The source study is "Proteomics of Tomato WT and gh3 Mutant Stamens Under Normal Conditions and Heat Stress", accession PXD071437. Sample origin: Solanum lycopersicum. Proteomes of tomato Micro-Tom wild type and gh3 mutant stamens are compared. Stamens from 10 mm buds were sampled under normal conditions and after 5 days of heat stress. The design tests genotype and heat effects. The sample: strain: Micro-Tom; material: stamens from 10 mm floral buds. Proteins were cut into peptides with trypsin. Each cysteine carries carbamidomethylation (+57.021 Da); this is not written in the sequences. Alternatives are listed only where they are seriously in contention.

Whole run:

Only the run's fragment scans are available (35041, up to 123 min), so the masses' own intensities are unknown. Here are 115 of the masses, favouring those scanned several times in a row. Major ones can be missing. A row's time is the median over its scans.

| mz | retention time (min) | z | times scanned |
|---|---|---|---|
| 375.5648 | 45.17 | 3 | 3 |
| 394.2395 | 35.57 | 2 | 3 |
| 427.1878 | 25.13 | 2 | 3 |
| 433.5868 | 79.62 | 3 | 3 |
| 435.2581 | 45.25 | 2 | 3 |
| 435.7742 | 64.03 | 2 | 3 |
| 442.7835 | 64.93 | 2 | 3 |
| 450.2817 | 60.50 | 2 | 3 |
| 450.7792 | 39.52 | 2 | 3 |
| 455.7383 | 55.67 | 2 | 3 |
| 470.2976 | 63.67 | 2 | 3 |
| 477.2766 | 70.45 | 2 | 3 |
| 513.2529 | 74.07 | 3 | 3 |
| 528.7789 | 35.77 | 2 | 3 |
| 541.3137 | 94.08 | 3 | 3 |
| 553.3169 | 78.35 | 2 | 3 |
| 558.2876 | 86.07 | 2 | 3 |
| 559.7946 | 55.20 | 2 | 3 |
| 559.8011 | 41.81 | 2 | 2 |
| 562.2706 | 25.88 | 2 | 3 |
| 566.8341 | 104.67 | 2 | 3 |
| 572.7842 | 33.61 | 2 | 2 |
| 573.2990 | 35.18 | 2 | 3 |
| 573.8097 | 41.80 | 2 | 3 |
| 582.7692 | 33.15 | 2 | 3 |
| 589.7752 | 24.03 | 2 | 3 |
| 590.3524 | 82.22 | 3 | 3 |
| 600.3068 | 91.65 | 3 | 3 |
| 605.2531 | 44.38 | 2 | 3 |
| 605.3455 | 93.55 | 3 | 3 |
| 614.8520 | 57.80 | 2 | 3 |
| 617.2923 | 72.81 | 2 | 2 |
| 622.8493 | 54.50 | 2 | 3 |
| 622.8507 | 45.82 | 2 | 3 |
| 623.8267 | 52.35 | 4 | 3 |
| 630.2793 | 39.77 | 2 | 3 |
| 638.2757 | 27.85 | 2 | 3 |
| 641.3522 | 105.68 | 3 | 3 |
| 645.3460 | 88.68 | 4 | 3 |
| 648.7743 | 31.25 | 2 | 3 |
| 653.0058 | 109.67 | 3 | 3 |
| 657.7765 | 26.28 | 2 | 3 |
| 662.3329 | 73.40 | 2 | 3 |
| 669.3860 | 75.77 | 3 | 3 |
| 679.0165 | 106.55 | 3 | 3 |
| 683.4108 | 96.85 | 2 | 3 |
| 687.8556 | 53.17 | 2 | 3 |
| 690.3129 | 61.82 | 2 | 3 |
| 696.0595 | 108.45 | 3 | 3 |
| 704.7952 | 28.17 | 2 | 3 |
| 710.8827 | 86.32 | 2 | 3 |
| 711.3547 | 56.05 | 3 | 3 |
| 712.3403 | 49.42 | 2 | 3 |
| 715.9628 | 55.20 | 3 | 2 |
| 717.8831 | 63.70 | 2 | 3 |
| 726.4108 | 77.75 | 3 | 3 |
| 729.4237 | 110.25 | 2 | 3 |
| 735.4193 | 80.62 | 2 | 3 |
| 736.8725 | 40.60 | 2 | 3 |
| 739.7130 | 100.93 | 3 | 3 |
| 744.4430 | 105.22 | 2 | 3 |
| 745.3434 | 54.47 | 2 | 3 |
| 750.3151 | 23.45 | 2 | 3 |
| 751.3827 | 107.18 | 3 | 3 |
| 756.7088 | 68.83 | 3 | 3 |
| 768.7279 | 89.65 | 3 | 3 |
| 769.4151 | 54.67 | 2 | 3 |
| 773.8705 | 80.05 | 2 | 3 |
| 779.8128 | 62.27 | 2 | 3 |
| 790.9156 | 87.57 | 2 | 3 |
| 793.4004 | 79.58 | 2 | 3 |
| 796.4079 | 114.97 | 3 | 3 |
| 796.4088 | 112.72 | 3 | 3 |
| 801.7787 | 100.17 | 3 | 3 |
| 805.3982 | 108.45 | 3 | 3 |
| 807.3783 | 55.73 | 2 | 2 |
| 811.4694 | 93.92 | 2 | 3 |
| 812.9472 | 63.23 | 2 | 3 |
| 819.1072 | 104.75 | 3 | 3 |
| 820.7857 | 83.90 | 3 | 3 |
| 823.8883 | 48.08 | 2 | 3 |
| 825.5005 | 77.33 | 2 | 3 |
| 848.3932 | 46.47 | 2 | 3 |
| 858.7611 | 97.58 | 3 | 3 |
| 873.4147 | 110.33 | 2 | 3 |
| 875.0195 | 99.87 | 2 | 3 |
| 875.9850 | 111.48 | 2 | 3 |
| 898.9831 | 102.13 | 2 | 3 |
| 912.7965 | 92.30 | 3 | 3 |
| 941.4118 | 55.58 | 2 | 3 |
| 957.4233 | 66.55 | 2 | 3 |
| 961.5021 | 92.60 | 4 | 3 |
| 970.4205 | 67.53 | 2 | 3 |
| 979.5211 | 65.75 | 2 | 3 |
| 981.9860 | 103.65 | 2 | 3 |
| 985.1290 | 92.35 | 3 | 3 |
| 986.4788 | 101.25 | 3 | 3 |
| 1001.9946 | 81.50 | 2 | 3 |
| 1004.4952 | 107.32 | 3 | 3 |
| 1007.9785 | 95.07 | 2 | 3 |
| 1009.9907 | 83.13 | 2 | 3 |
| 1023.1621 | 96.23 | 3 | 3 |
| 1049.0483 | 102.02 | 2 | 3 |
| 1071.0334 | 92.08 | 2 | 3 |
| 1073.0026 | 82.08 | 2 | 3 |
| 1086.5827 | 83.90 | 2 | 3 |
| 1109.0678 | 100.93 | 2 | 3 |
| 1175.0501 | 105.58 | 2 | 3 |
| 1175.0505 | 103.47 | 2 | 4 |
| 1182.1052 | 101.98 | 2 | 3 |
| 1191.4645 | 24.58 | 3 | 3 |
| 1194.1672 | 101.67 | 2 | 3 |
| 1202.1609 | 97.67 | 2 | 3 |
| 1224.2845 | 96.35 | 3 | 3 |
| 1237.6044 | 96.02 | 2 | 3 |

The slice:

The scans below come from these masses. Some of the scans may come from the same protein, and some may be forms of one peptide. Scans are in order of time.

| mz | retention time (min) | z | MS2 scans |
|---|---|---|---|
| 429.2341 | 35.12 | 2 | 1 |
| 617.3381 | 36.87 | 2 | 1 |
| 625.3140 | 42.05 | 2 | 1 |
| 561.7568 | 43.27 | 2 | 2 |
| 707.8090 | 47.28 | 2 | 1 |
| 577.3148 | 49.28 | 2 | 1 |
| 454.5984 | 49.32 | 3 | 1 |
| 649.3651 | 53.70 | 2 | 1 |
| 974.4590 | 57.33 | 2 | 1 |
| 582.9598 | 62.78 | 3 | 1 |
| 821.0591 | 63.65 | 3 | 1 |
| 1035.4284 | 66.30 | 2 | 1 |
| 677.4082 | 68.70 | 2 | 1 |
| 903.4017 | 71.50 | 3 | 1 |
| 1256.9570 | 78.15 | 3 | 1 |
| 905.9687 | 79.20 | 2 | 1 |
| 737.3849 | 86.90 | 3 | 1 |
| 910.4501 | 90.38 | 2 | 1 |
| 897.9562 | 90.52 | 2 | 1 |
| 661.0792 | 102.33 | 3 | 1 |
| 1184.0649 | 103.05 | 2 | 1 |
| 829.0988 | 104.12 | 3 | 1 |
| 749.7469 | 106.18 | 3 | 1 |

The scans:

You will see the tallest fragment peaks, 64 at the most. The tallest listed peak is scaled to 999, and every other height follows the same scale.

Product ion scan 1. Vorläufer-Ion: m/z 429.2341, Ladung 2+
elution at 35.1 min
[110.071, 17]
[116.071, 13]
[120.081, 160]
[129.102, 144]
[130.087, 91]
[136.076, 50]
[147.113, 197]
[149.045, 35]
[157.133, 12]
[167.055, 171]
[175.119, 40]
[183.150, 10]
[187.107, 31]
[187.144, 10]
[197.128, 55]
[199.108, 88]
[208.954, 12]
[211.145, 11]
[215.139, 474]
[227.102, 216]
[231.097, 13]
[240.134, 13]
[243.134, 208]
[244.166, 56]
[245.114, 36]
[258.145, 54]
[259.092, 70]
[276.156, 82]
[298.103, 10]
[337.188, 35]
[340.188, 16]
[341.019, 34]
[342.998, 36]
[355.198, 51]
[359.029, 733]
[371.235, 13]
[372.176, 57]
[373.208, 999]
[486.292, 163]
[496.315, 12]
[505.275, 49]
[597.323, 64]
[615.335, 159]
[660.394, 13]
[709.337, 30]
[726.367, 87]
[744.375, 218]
Likeliest peptide: LEELPEK
Match probability: 99%
Ions assigned:
ion	m/z
y1	147.113
y2	276.156
y3	373.208
y4	486.292
y5	615.335
y6	744.375
b2	243.134
b3	372.176
y1-H2O	129.102
y1-NH3	130.087
y2-H2O	258.145
y3-H2O	355.198
y5-H2O	597.323
y6-H2O	726.367
a2	215.139
int. LP-CO	183.150
int. PE-CO	199.108
int. LP	211.145
int. PE	227.102
int. EE-CO	231.097
int. EE	259.092
int. ELP	340.188

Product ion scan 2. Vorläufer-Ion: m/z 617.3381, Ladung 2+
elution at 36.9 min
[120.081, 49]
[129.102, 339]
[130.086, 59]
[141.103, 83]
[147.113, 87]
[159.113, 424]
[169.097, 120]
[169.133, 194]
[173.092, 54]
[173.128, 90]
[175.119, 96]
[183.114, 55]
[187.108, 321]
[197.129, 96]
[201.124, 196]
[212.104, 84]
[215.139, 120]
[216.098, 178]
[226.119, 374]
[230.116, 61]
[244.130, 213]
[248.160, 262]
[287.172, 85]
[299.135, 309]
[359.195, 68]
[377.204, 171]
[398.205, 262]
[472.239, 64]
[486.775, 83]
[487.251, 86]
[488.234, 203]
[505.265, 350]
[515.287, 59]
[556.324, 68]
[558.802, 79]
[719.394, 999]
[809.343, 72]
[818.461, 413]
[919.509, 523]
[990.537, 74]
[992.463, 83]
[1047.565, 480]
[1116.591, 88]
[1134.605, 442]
Likeliest peptide: VSGATVTIQETK
Match probability: 99%
Ions assigned:
ion	m/z
y1	147.113
y2	248.160
y3	377.204
y4	505.265
y6	719.394
y7	818.461
y8	919.509
y9	990.537
y10	1047.565
y11	1134.605
b2	187.108
b3	244.130
b6	515.287
y1-H2O	129.102
y1-NH3	130.086
y3-H2O	359.195
y4-H2O	487.251
y4-NH3	488.234
y9-H2O^2+	486.775
y11-H2O	1116.591
y11-H2O^2+	558.802
b2-H2O	169.097
b3-H2O	226.119
b5-H2O	398.205
a2	159.113
int. AT	173.092
int. TV-CO	173.128
int. TV-H2O	183.114
int. TI-H2O	197.129
int. TV	201.124
int. GAT-H2O	212.104
int. TI	215.139
int. SGA	216.098
int. GAT	230.116
int. TIQE	472.239

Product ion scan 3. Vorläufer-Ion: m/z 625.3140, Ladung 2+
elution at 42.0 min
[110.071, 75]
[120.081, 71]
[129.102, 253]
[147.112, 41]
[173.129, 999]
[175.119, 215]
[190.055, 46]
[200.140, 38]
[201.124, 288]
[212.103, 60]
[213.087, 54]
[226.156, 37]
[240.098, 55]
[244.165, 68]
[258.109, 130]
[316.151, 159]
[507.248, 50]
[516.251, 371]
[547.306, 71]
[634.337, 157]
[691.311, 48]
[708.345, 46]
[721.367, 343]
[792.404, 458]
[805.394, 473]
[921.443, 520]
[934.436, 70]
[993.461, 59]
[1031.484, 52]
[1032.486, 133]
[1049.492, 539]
Likeliest peptide: SIQEASSCIVR
Match probability: 99%
Ions assigned:
ion	m/z
y1	175.119
y4	547.306
y5	634.337
y6	721.367
y7	792.404
y8	921.443
y9	1049.492
b2	201.124
y9-H2O	1031.484
y9-NH3	1032.486
y9-H2O^2+	516.251
a2	173.129
int. QE-H2O	240.098
int. QE	258.109

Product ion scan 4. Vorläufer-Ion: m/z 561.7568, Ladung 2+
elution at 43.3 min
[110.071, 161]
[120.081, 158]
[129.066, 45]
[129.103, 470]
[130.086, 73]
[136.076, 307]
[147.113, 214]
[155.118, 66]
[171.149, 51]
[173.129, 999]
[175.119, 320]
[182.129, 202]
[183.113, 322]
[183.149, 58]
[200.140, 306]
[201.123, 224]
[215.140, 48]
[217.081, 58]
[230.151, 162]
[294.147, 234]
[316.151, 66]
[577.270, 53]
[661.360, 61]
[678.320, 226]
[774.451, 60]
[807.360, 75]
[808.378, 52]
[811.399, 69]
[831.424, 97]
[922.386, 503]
Likeliest peptide: SIDETSEWR
Match probability: 99%
Ions assigned:
ion	m/z
y1	175.119
y4	577.270
y5	678.320
y6	807.360
y7	922.386
b2	201.123
b3	316.151
b2-H2O	183.113
a2	173.129
int. SE	217.081

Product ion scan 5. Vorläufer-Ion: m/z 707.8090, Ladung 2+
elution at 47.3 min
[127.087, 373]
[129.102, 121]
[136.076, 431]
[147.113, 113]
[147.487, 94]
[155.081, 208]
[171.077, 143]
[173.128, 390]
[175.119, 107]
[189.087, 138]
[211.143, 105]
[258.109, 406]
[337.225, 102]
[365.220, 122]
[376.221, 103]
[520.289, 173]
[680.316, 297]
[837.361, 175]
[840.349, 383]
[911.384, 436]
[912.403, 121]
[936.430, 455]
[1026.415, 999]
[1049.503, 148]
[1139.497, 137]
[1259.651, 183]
Likeliest peptide: TSSIDACCPTFR
Match probability: 99%
Ions assigned:
ion	m/z
y1	175.119
y4	520.289
y5	680.316
y6	840.349
y7	911.384
y8	1026.415
y9	1139.497
b2	189.087
b2-H2O	171.077
b3-H2O	258.109

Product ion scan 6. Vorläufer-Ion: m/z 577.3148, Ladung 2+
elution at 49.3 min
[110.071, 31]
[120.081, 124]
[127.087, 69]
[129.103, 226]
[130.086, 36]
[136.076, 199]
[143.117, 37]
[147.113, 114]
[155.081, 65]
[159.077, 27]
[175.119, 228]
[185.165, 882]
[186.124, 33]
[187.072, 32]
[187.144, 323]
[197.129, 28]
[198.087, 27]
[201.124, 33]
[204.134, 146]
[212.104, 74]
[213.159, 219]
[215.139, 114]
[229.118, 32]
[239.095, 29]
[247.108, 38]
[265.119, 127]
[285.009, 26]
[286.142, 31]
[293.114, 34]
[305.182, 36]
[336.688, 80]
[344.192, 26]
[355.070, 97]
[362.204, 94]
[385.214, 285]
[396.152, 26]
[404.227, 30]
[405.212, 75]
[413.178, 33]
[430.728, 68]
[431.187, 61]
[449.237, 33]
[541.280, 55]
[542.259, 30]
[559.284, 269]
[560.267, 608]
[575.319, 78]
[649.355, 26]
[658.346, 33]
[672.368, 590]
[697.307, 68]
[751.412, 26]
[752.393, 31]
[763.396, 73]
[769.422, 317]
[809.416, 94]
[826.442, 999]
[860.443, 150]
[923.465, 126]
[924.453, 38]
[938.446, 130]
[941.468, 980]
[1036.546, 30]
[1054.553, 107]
Likeliest peptide: VLDGPPGITER
Match probability: 99%
Ions assigned:
ion	m/z
y1	175.119
y3	405.212
y5	575.319
y6	672.368
y6^2+	336.688
y7	769.422
y8	826.442
y9	941.468
y10	1054.553
b2	213.159
y7-H2O	751.412
y7-NH3	752.393
y8-NH3	809.416
y9-H2O	923.465
y10-H2O	1036.546
a2	185.165
int. GP-CO	127.087
int. GP	155.081
int. IT-CO	187.144
int. IT-H2O	197.129
int. LD-CO	201.124
int. IT	215.139
int. LD	229.118
int. LDG	286.142

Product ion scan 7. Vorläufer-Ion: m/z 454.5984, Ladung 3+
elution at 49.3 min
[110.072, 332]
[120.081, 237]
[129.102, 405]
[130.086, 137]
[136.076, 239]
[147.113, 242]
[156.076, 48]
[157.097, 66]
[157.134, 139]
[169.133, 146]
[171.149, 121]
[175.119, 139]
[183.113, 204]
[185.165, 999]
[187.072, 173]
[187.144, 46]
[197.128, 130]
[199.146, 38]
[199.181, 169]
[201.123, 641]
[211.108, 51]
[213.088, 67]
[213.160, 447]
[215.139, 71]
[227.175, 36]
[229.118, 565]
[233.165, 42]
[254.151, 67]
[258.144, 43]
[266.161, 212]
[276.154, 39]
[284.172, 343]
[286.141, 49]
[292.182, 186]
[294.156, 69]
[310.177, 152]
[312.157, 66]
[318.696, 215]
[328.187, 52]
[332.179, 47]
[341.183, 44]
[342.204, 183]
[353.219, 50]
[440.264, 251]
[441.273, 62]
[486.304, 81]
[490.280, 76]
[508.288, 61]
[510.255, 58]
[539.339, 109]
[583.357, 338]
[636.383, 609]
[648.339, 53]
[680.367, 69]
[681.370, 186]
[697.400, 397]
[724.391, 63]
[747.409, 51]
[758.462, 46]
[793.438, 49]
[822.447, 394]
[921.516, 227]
Likeliest peptide: IVEVVGEPVGVHK
Match probability: 99%
Ions assigned:
ion	m/z
y1	147.113
y2	284.172
y4	440.264
y6	636.383
y6^2+	318.696
y8	822.447
y9	921.516
b2	213.160
b3	342.204
b4	441.273
y1-H2O	129.102
y1-NH3	130.086
y2-H2O	266.161
y7-H2O	747.409
a2	185.165
int. VG	157.097
int. PV-CO	169.133
int. VV-CO	171.149
int. GE	187.072
int. PV	197.128
int. VV	199.146
int. VE-CO	201.123
int. VE-H2O	211.108
int. VE	229.118
int. PVG	254.151
int. VGE	286.141
int. GVH	294.156
int. VEV-H2O	310.177
int. VEV	328.187
int. PVGV	353.219
int. PVGVH	490.280
immonium H	110.072

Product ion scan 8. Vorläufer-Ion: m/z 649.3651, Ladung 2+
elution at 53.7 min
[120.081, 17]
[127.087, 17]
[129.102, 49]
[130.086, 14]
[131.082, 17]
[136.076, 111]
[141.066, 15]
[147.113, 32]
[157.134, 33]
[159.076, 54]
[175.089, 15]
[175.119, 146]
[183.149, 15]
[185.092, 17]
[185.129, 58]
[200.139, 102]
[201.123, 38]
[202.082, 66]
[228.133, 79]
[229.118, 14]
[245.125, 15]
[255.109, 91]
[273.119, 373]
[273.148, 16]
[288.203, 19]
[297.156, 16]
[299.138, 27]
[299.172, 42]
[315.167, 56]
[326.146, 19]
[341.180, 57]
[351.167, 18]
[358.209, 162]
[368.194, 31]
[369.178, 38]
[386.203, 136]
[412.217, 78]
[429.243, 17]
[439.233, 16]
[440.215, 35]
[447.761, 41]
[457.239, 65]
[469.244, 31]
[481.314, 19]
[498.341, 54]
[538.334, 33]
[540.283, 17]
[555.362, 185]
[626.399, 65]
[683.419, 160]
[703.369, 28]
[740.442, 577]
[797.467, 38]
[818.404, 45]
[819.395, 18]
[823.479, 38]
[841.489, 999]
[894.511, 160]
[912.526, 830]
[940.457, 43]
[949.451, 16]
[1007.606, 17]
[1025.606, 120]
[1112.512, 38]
Likeliest peptide: unassigned

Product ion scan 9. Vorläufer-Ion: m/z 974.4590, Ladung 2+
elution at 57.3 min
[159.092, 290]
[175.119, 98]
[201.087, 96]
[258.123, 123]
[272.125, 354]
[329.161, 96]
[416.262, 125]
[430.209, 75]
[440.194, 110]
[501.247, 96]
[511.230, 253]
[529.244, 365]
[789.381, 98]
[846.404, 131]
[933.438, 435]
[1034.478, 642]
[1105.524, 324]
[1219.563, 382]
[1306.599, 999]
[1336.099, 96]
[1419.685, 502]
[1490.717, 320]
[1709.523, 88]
Likeliest peptide: EAAWAISNATSGGSNDQIR
Match probability: 99%
Ions assigned:
ion	m/z
y1	175.119
y3	416.262
y7	789.381
y8	846.404
y9	933.438
y10	1034.478
y11	1105.524
y12	1219.563
y13	1306.599
y14	1419.685
y15	1490.717
b2	201.087
b3	272.125
b5	529.244
b4-H2O	440.194
b5-H2O	511.230
a5	501.247
int. AW	258.123
int. AAW	329.161
immonium W	159.092

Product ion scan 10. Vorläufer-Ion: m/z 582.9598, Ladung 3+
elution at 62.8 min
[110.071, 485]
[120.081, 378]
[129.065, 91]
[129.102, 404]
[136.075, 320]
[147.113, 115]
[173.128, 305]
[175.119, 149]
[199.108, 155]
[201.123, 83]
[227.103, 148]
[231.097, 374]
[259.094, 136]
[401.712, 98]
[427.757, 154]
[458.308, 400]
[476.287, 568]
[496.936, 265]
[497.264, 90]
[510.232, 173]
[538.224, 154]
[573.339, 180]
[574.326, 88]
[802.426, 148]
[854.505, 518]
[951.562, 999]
Likeliest peptide: EEPESSHPPAIDGLLR
Match probability: 90%
Ions assigned:
ion	m/z
y1	175.119
y4	458.308
y5	573.339
y8	854.505
y8^2+	427.757
y9	951.562
y9^2+	476.287
b2	259.094
a2	231.097
int. EP-CO	199.108
int. EP	227.103
int. PESSH	538.224
immonium H	110.071

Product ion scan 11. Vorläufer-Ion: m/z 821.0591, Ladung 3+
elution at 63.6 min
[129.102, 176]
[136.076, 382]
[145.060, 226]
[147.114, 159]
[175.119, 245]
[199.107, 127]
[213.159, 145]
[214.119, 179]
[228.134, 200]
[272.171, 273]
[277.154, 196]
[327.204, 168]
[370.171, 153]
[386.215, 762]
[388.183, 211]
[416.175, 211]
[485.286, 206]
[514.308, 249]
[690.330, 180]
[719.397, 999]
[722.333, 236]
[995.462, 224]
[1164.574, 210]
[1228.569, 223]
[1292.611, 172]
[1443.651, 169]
Likeliest peptide: no confident match

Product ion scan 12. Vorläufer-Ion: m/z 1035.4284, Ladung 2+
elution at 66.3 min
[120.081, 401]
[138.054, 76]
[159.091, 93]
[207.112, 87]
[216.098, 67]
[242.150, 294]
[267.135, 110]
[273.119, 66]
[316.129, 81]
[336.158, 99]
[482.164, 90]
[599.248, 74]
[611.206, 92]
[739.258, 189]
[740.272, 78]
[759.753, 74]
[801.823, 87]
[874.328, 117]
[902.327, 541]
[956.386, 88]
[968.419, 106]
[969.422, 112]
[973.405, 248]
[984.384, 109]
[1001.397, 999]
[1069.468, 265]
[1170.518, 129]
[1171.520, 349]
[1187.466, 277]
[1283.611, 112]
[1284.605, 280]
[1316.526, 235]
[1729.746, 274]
Likeliest peptide: unidentified

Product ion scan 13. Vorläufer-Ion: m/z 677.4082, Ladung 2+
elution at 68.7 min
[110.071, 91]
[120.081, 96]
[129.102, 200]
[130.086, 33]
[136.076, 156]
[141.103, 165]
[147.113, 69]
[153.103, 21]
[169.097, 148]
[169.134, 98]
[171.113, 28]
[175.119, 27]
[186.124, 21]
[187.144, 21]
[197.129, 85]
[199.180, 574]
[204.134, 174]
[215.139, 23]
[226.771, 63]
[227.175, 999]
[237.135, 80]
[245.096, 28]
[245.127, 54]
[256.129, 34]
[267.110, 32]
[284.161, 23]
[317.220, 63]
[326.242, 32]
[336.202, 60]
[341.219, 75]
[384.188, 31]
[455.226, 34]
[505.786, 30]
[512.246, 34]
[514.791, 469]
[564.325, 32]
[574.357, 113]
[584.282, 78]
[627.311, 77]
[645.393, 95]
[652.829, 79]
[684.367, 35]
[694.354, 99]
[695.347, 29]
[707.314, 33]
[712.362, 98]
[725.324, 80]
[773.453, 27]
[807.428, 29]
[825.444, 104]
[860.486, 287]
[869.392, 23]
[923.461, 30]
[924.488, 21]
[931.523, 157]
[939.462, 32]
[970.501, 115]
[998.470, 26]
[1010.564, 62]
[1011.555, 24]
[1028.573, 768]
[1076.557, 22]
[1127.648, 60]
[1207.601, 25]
Likeliest peptide: LLVPASQAGSLIGK
Match probability: 99%
Ions assigned:
ion	m/z
y1	147.113
y2	204.134
y3	317.220
y6	574.357
y7	645.393
y8	773.453
y9	860.486
y10	931.523
y11	1028.573
y11^2+	514.791
y12	1127.648
y12^2+	564.325
b2	227.175
b3	326.242
y1-H2O	129.102
y1-NH3	130.086
y2-H2O	186.124
y11-H2O	1010.564
y11-NH3	1011.555
y11-H2O^2+	505.786
a2	199.180
int. PA-CO	141.103
int. PA	169.097
int. VP-CO	169.134
int. IG	171.113
int. VP	197.129
int. PAS	256.129
int. PASQ	384.188
int. PASQA	455.226
int. PASQAG	512.246

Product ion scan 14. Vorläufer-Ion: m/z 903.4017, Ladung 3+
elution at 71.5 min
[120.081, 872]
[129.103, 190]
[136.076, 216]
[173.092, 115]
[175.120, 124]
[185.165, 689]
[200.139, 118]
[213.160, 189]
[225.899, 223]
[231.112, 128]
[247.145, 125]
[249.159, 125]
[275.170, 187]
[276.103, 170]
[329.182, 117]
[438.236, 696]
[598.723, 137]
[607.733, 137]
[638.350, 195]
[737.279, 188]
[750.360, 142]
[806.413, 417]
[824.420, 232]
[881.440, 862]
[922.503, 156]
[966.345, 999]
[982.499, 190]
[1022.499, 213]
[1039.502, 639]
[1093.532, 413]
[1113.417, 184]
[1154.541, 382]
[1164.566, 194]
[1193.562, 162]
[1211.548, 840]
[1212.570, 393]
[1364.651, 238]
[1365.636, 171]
Likeliest peptide: not identified

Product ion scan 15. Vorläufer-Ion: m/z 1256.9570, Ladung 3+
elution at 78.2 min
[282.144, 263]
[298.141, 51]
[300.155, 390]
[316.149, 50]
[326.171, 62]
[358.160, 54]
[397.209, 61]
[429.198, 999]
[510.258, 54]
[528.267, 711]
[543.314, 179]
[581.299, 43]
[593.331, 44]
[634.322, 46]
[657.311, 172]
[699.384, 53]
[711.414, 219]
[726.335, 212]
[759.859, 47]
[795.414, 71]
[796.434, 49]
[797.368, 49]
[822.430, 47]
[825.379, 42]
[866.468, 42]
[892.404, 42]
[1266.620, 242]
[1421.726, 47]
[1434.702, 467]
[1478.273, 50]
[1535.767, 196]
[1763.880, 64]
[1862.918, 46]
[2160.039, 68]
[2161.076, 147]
Likeliest peptide: (+42.01)-ASVEVESAPVAPVETTPAEVEVTPAPEAEEPAPAVEK
Match probability: 90%
Ions assigned:
ion	m/z
y5	543.314
y7	711.414
y12	1266.620
y14	1434.702
y15	1535.767
y17	1763.880
y18	1862.918
y21	2160.039
b3	300.155
b4	429.198
b5	528.267
b6	657.311
y8-H2O	822.430
y15-NH3^2+	759.859
b3-H2O	282.144
b5-H2O	510.258
b7-H2O	726.335
b8-H2O	797.368
int. PAE	298.141
int. SVE	316.149
int. PVE	326.171
int. EVE	358.160
int. APVE	397.209
int. PVAPVE	593.331

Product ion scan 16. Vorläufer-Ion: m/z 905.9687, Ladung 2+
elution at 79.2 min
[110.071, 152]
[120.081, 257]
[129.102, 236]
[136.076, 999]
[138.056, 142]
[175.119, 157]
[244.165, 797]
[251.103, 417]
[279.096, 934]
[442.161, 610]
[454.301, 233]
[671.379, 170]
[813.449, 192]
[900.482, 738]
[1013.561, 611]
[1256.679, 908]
Likeliest peptide: DYYIGSVLSGGGSTPLPK
Match probability: 90%
Ions assigned:
ion	m/z
y2	244.165
y4	454.301
y9	813.449
y10	900.482
y11	1013.561
y14	1256.679
b2	279.096
b3	442.161
y1-H2O	129.102
a2	251.103
immonium Y	136.076

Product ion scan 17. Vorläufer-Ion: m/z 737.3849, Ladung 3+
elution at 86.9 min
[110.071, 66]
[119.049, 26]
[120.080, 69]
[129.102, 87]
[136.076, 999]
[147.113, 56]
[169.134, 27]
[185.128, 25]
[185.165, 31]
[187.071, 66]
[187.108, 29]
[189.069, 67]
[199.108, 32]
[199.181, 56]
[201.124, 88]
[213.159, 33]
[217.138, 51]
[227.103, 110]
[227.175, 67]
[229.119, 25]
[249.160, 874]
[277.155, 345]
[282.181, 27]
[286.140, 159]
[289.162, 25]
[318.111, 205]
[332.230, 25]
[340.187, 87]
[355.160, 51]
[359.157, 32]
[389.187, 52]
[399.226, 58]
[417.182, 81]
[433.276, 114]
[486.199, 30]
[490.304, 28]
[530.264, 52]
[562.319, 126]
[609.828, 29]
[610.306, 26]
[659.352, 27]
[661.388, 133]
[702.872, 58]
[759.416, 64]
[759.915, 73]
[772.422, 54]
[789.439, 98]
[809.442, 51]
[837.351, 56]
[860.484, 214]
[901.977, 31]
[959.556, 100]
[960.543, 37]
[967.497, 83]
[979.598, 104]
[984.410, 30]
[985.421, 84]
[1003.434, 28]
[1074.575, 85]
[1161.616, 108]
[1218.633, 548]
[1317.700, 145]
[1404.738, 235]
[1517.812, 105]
Likeliest peptide: YLMGEVLSVGSDVAQVETGKK
Match probability: 99%
Ions assigned:
ion	m/z
y1	147.113
y3	332.230
y4	433.276
y5	562.319
y6	661.388
y7	789.439
y8	860.484
y9	959.556
y10	1074.575
y11	1161.616
y12	1218.633
y13	1317.700
y13^2+	659.352
y14	1404.738
y14^2+	702.872
y15	1517.812
y15^2+	759.416
y18^2+	901.977
y19^2+	967.497
b2	277.155
y1-H2O	129.102
y7-NH3	772.422
a2	249.160
int. VL-CO	185.165
int. GE	187.071
int. SV	187.108
int. MG	189.069
int. LS	201.124
int. VL	213.159
int. EV	229.119
int. GEV	286.140
int. MGE	318.111
int. VGSD	359.157
int. GEVL	399.226
int. MGEV	417.182
immonium Y	136.076
y15^2+ isotope	759.915

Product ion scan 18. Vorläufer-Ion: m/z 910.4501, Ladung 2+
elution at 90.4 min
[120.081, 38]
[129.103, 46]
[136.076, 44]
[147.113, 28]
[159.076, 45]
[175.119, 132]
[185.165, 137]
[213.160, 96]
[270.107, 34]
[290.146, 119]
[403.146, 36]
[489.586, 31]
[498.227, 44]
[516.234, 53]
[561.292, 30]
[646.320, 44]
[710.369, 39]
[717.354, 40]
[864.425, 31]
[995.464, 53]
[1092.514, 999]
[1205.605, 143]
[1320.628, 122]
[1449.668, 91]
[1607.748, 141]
Likeliest peptide: VLGTEDLPMFALQDDR
Match probability: 99%
Ions assigned:
ion	m/z
y1	175.119
y2	290.146
y5	646.320
y6	717.354
y7	864.425
y8	995.464
y9	1092.514
y10	1205.605
y11	1320.628
y12	1449.668
y14	1607.748
b2	213.160
b7-H2O	710.369
a2	185.165
int. GT	159.076
int. GTED	403.146
immonium F	120.081

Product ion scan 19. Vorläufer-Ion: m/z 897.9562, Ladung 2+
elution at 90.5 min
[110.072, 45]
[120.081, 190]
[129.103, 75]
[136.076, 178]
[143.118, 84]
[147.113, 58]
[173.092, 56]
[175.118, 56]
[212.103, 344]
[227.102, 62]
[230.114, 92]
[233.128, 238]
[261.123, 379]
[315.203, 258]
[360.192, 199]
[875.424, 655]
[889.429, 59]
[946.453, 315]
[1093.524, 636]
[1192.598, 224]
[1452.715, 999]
Likeliest peptide: ATGIPYVFAPCIAVCR
Match probability: 65%
Other candidates: ATGIPYVFAPCLAVCR (35%)
The I/L forms fit the peaks equally well.
Ions assigned, assuming the first:
ion	m/z
y1	175.118
y7	875.424
y8	946.453
y9	1093.524
y10	1192.598
y12	1452.715
b2	173.092
b3	230.114
b3-H2O	212.103
int. PY-CO	233.128
int. PY	261.123
int. PYV	360.192
immonium F	120.081
immonium Y	136.076

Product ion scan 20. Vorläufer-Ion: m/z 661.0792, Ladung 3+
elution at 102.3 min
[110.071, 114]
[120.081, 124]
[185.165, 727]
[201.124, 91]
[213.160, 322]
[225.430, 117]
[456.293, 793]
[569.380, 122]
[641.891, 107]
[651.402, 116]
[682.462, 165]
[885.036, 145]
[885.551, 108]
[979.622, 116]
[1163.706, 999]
Likeliest peptide: LVELLLHPSPTVLIPALR
Match probability: 90%
Ions assigned:
ion	m/z
y4	456.293
y5	569.380
y6	682.462
y9	979.622
y11	1163.706
y16^2+	885.036
b2	213.160
y12-H2O^2+	641.891
a2	185.165
int. TV	201.124
immonium H	110.071

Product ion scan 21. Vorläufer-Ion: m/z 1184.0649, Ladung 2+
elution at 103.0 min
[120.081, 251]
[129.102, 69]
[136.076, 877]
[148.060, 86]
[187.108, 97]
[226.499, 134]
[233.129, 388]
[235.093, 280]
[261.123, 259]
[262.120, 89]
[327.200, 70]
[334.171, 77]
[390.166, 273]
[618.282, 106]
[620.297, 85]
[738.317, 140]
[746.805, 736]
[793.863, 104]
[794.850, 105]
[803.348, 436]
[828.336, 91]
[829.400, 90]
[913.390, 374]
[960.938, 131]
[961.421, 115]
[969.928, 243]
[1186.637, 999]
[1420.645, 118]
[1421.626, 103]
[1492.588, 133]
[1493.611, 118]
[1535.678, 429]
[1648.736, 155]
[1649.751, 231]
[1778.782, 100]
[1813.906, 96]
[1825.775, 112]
Likeliest peptide: unidentified

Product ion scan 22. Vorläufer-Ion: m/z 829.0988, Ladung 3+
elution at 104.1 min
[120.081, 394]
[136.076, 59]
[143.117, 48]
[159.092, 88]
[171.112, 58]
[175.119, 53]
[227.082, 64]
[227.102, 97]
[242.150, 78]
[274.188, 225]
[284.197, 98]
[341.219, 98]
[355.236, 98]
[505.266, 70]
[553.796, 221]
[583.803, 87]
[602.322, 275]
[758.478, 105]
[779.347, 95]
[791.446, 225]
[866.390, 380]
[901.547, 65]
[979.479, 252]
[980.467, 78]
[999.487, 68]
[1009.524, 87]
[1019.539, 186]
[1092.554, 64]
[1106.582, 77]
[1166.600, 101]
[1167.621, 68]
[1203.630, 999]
Likeliest peptide: VVIDHGAVPMFVQLLSSTSDDVR
Match probability: 90%
Ions assigned:
ion	m/z
y1	175.119
y2	274.188
y7	779.347
y8	866.390
y9	979.479
y10	1092.554
b8	791.446
b10	1019.539
b11	1166.600
b11^2+	583.803
int. AV-CO	143.117
int. AV	171.112
int. QL	242.150
int. VQL	341.219
int. QLL	355.236
immonium F	120.081

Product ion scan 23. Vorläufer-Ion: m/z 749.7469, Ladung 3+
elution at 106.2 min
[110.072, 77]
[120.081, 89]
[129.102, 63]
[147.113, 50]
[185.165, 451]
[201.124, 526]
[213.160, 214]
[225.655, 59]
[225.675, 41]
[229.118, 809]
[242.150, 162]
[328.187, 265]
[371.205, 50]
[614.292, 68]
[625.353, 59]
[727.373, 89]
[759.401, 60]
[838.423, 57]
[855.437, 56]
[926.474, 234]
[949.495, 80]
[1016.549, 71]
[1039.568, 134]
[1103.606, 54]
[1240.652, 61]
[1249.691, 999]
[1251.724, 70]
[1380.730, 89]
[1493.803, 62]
Likeliest peptide: DLVLGQGALMPLLAQLNEHSK
Match probability: 99%
Ions assigned:
ion	m/z
y1	147.113
y3	371.205
y5	614.292
y6	727.373
y7	855.437
y8	926.474
y9	1039.568
y11	1249.691
y11^2+	625.353
y12	1380.730
y13	1493.803
b2	229.118
b3	328.187
y1-H2O	129.102
a2	201.124
int. LV-CO	185.165
int. LV	213.160
int. QL	242.150
immonium H	110.072

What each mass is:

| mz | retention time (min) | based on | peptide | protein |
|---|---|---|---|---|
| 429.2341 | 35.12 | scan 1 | LEELPEK | Uncharacterized protein (A0A3Q7F3J4) |
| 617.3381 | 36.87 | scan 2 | VSGATVTIQETK | K Homology domain-containing protein (A0A3Q7EN49) |
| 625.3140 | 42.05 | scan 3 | SIQEASSCIVR | K Homology domain-containing protein (A0A3Q7EN49) |
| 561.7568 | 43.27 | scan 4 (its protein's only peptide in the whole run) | SIDETSEWR | TFIIB-type domain-containing protein (A0A3Q7JF08) (rests on one peptide) |
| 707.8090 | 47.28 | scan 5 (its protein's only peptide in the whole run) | TSSIDACCPTFR | Bifunctional inhibitor/plant lipid transfer protein/seed storage helical domain-containing protein (A0A3Q7GM89) (rests on one peptide) |
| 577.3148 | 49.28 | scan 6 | VLDGPPGITER | K Homology domain-containing protein (A0A3Q7EN49) |
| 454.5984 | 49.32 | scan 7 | IVEVVGEPVGVHK | K Homology domain-containing protein (A0A3Q7EN49) |
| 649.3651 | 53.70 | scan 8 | unassigned | - |
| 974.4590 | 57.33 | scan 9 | EAAWAISNATSGGSNDQIR | Importin subunit alpha (A0A3Q7EP54) |
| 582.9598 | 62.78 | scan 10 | EEPESSHPPAIDGLLR | K Homology domain-containing protein (A0A3Q7EN49) |
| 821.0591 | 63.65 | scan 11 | unassigned | - |
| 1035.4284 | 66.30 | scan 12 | unassigned | - |
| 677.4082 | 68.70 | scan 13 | LLVPASQAGSLIGK | K Homology domain-containing protein (A0A3Q7EN49) |
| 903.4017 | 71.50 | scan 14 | unassigned | - |
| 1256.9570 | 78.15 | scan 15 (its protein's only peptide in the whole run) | (+42.01)-ASVEVESAPVAPVETTPAEVEVTPAPEAEEPAPAVEK | Uncharacterized protein (A0A3Q7IRS5) (rests on one peptide) |
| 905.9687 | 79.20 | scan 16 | DYYIGSVLSGGGSTPLPK | K Homology domain-containing protein (A0A3Q7EN49) |
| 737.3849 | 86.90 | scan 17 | YLMGEVLSVGSDVAQVETGKK | Uncharacterized protein (A0A3Q7F3J4) |
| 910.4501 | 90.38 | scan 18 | VLGTEDLPMFALQDDR | K Homology domain-containing protein (A0A3Q7EN49) |
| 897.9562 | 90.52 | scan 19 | ATGIPYVFAPCIAVCR (I or L uncertain) | K Homology domain-containing protein (A0A3Q7EN49) |
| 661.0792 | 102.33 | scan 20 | LVELLLHPSPTVLIPALR | Importin subunit alpha (A0A3Q7EP54) |
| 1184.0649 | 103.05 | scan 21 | unassigned | - |
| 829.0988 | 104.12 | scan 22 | VVIDHGAVPMFVQLLSSTSDDVR | Importin subunit alpha (A0A3Q7EP54) |
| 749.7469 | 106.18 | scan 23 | DLVLGQGALMPLLAQLNEHSK | Importin subunit alpha (A0A3Q7EP54) |

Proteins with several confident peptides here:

- Scans 1 and 17: 2 peptides of Uncharacterized protein (LOC101246758, A0A3Q7F3J4). These scans cover residues 60-66 and 83-103 of its 135 residues.
- Scans 2, 3, 6, 7, 10, 13, 16, 18 and 19: 9 peptides of K Homology domain-containing protein (A0A3Q7EN49). These scans cover residues 71-88, 161-176, 700-710, 718-733, 761-774, 781-820 and 987-998 of its 1081 residues.
- Scans 9, 20, 22 and 23: 4 peptides of Importin subunit alpha (LOC101253727, A0A3Q7EP54). These scans cover residues 156-178, 197-217, 292-309 and 391-409 of its 534 residues.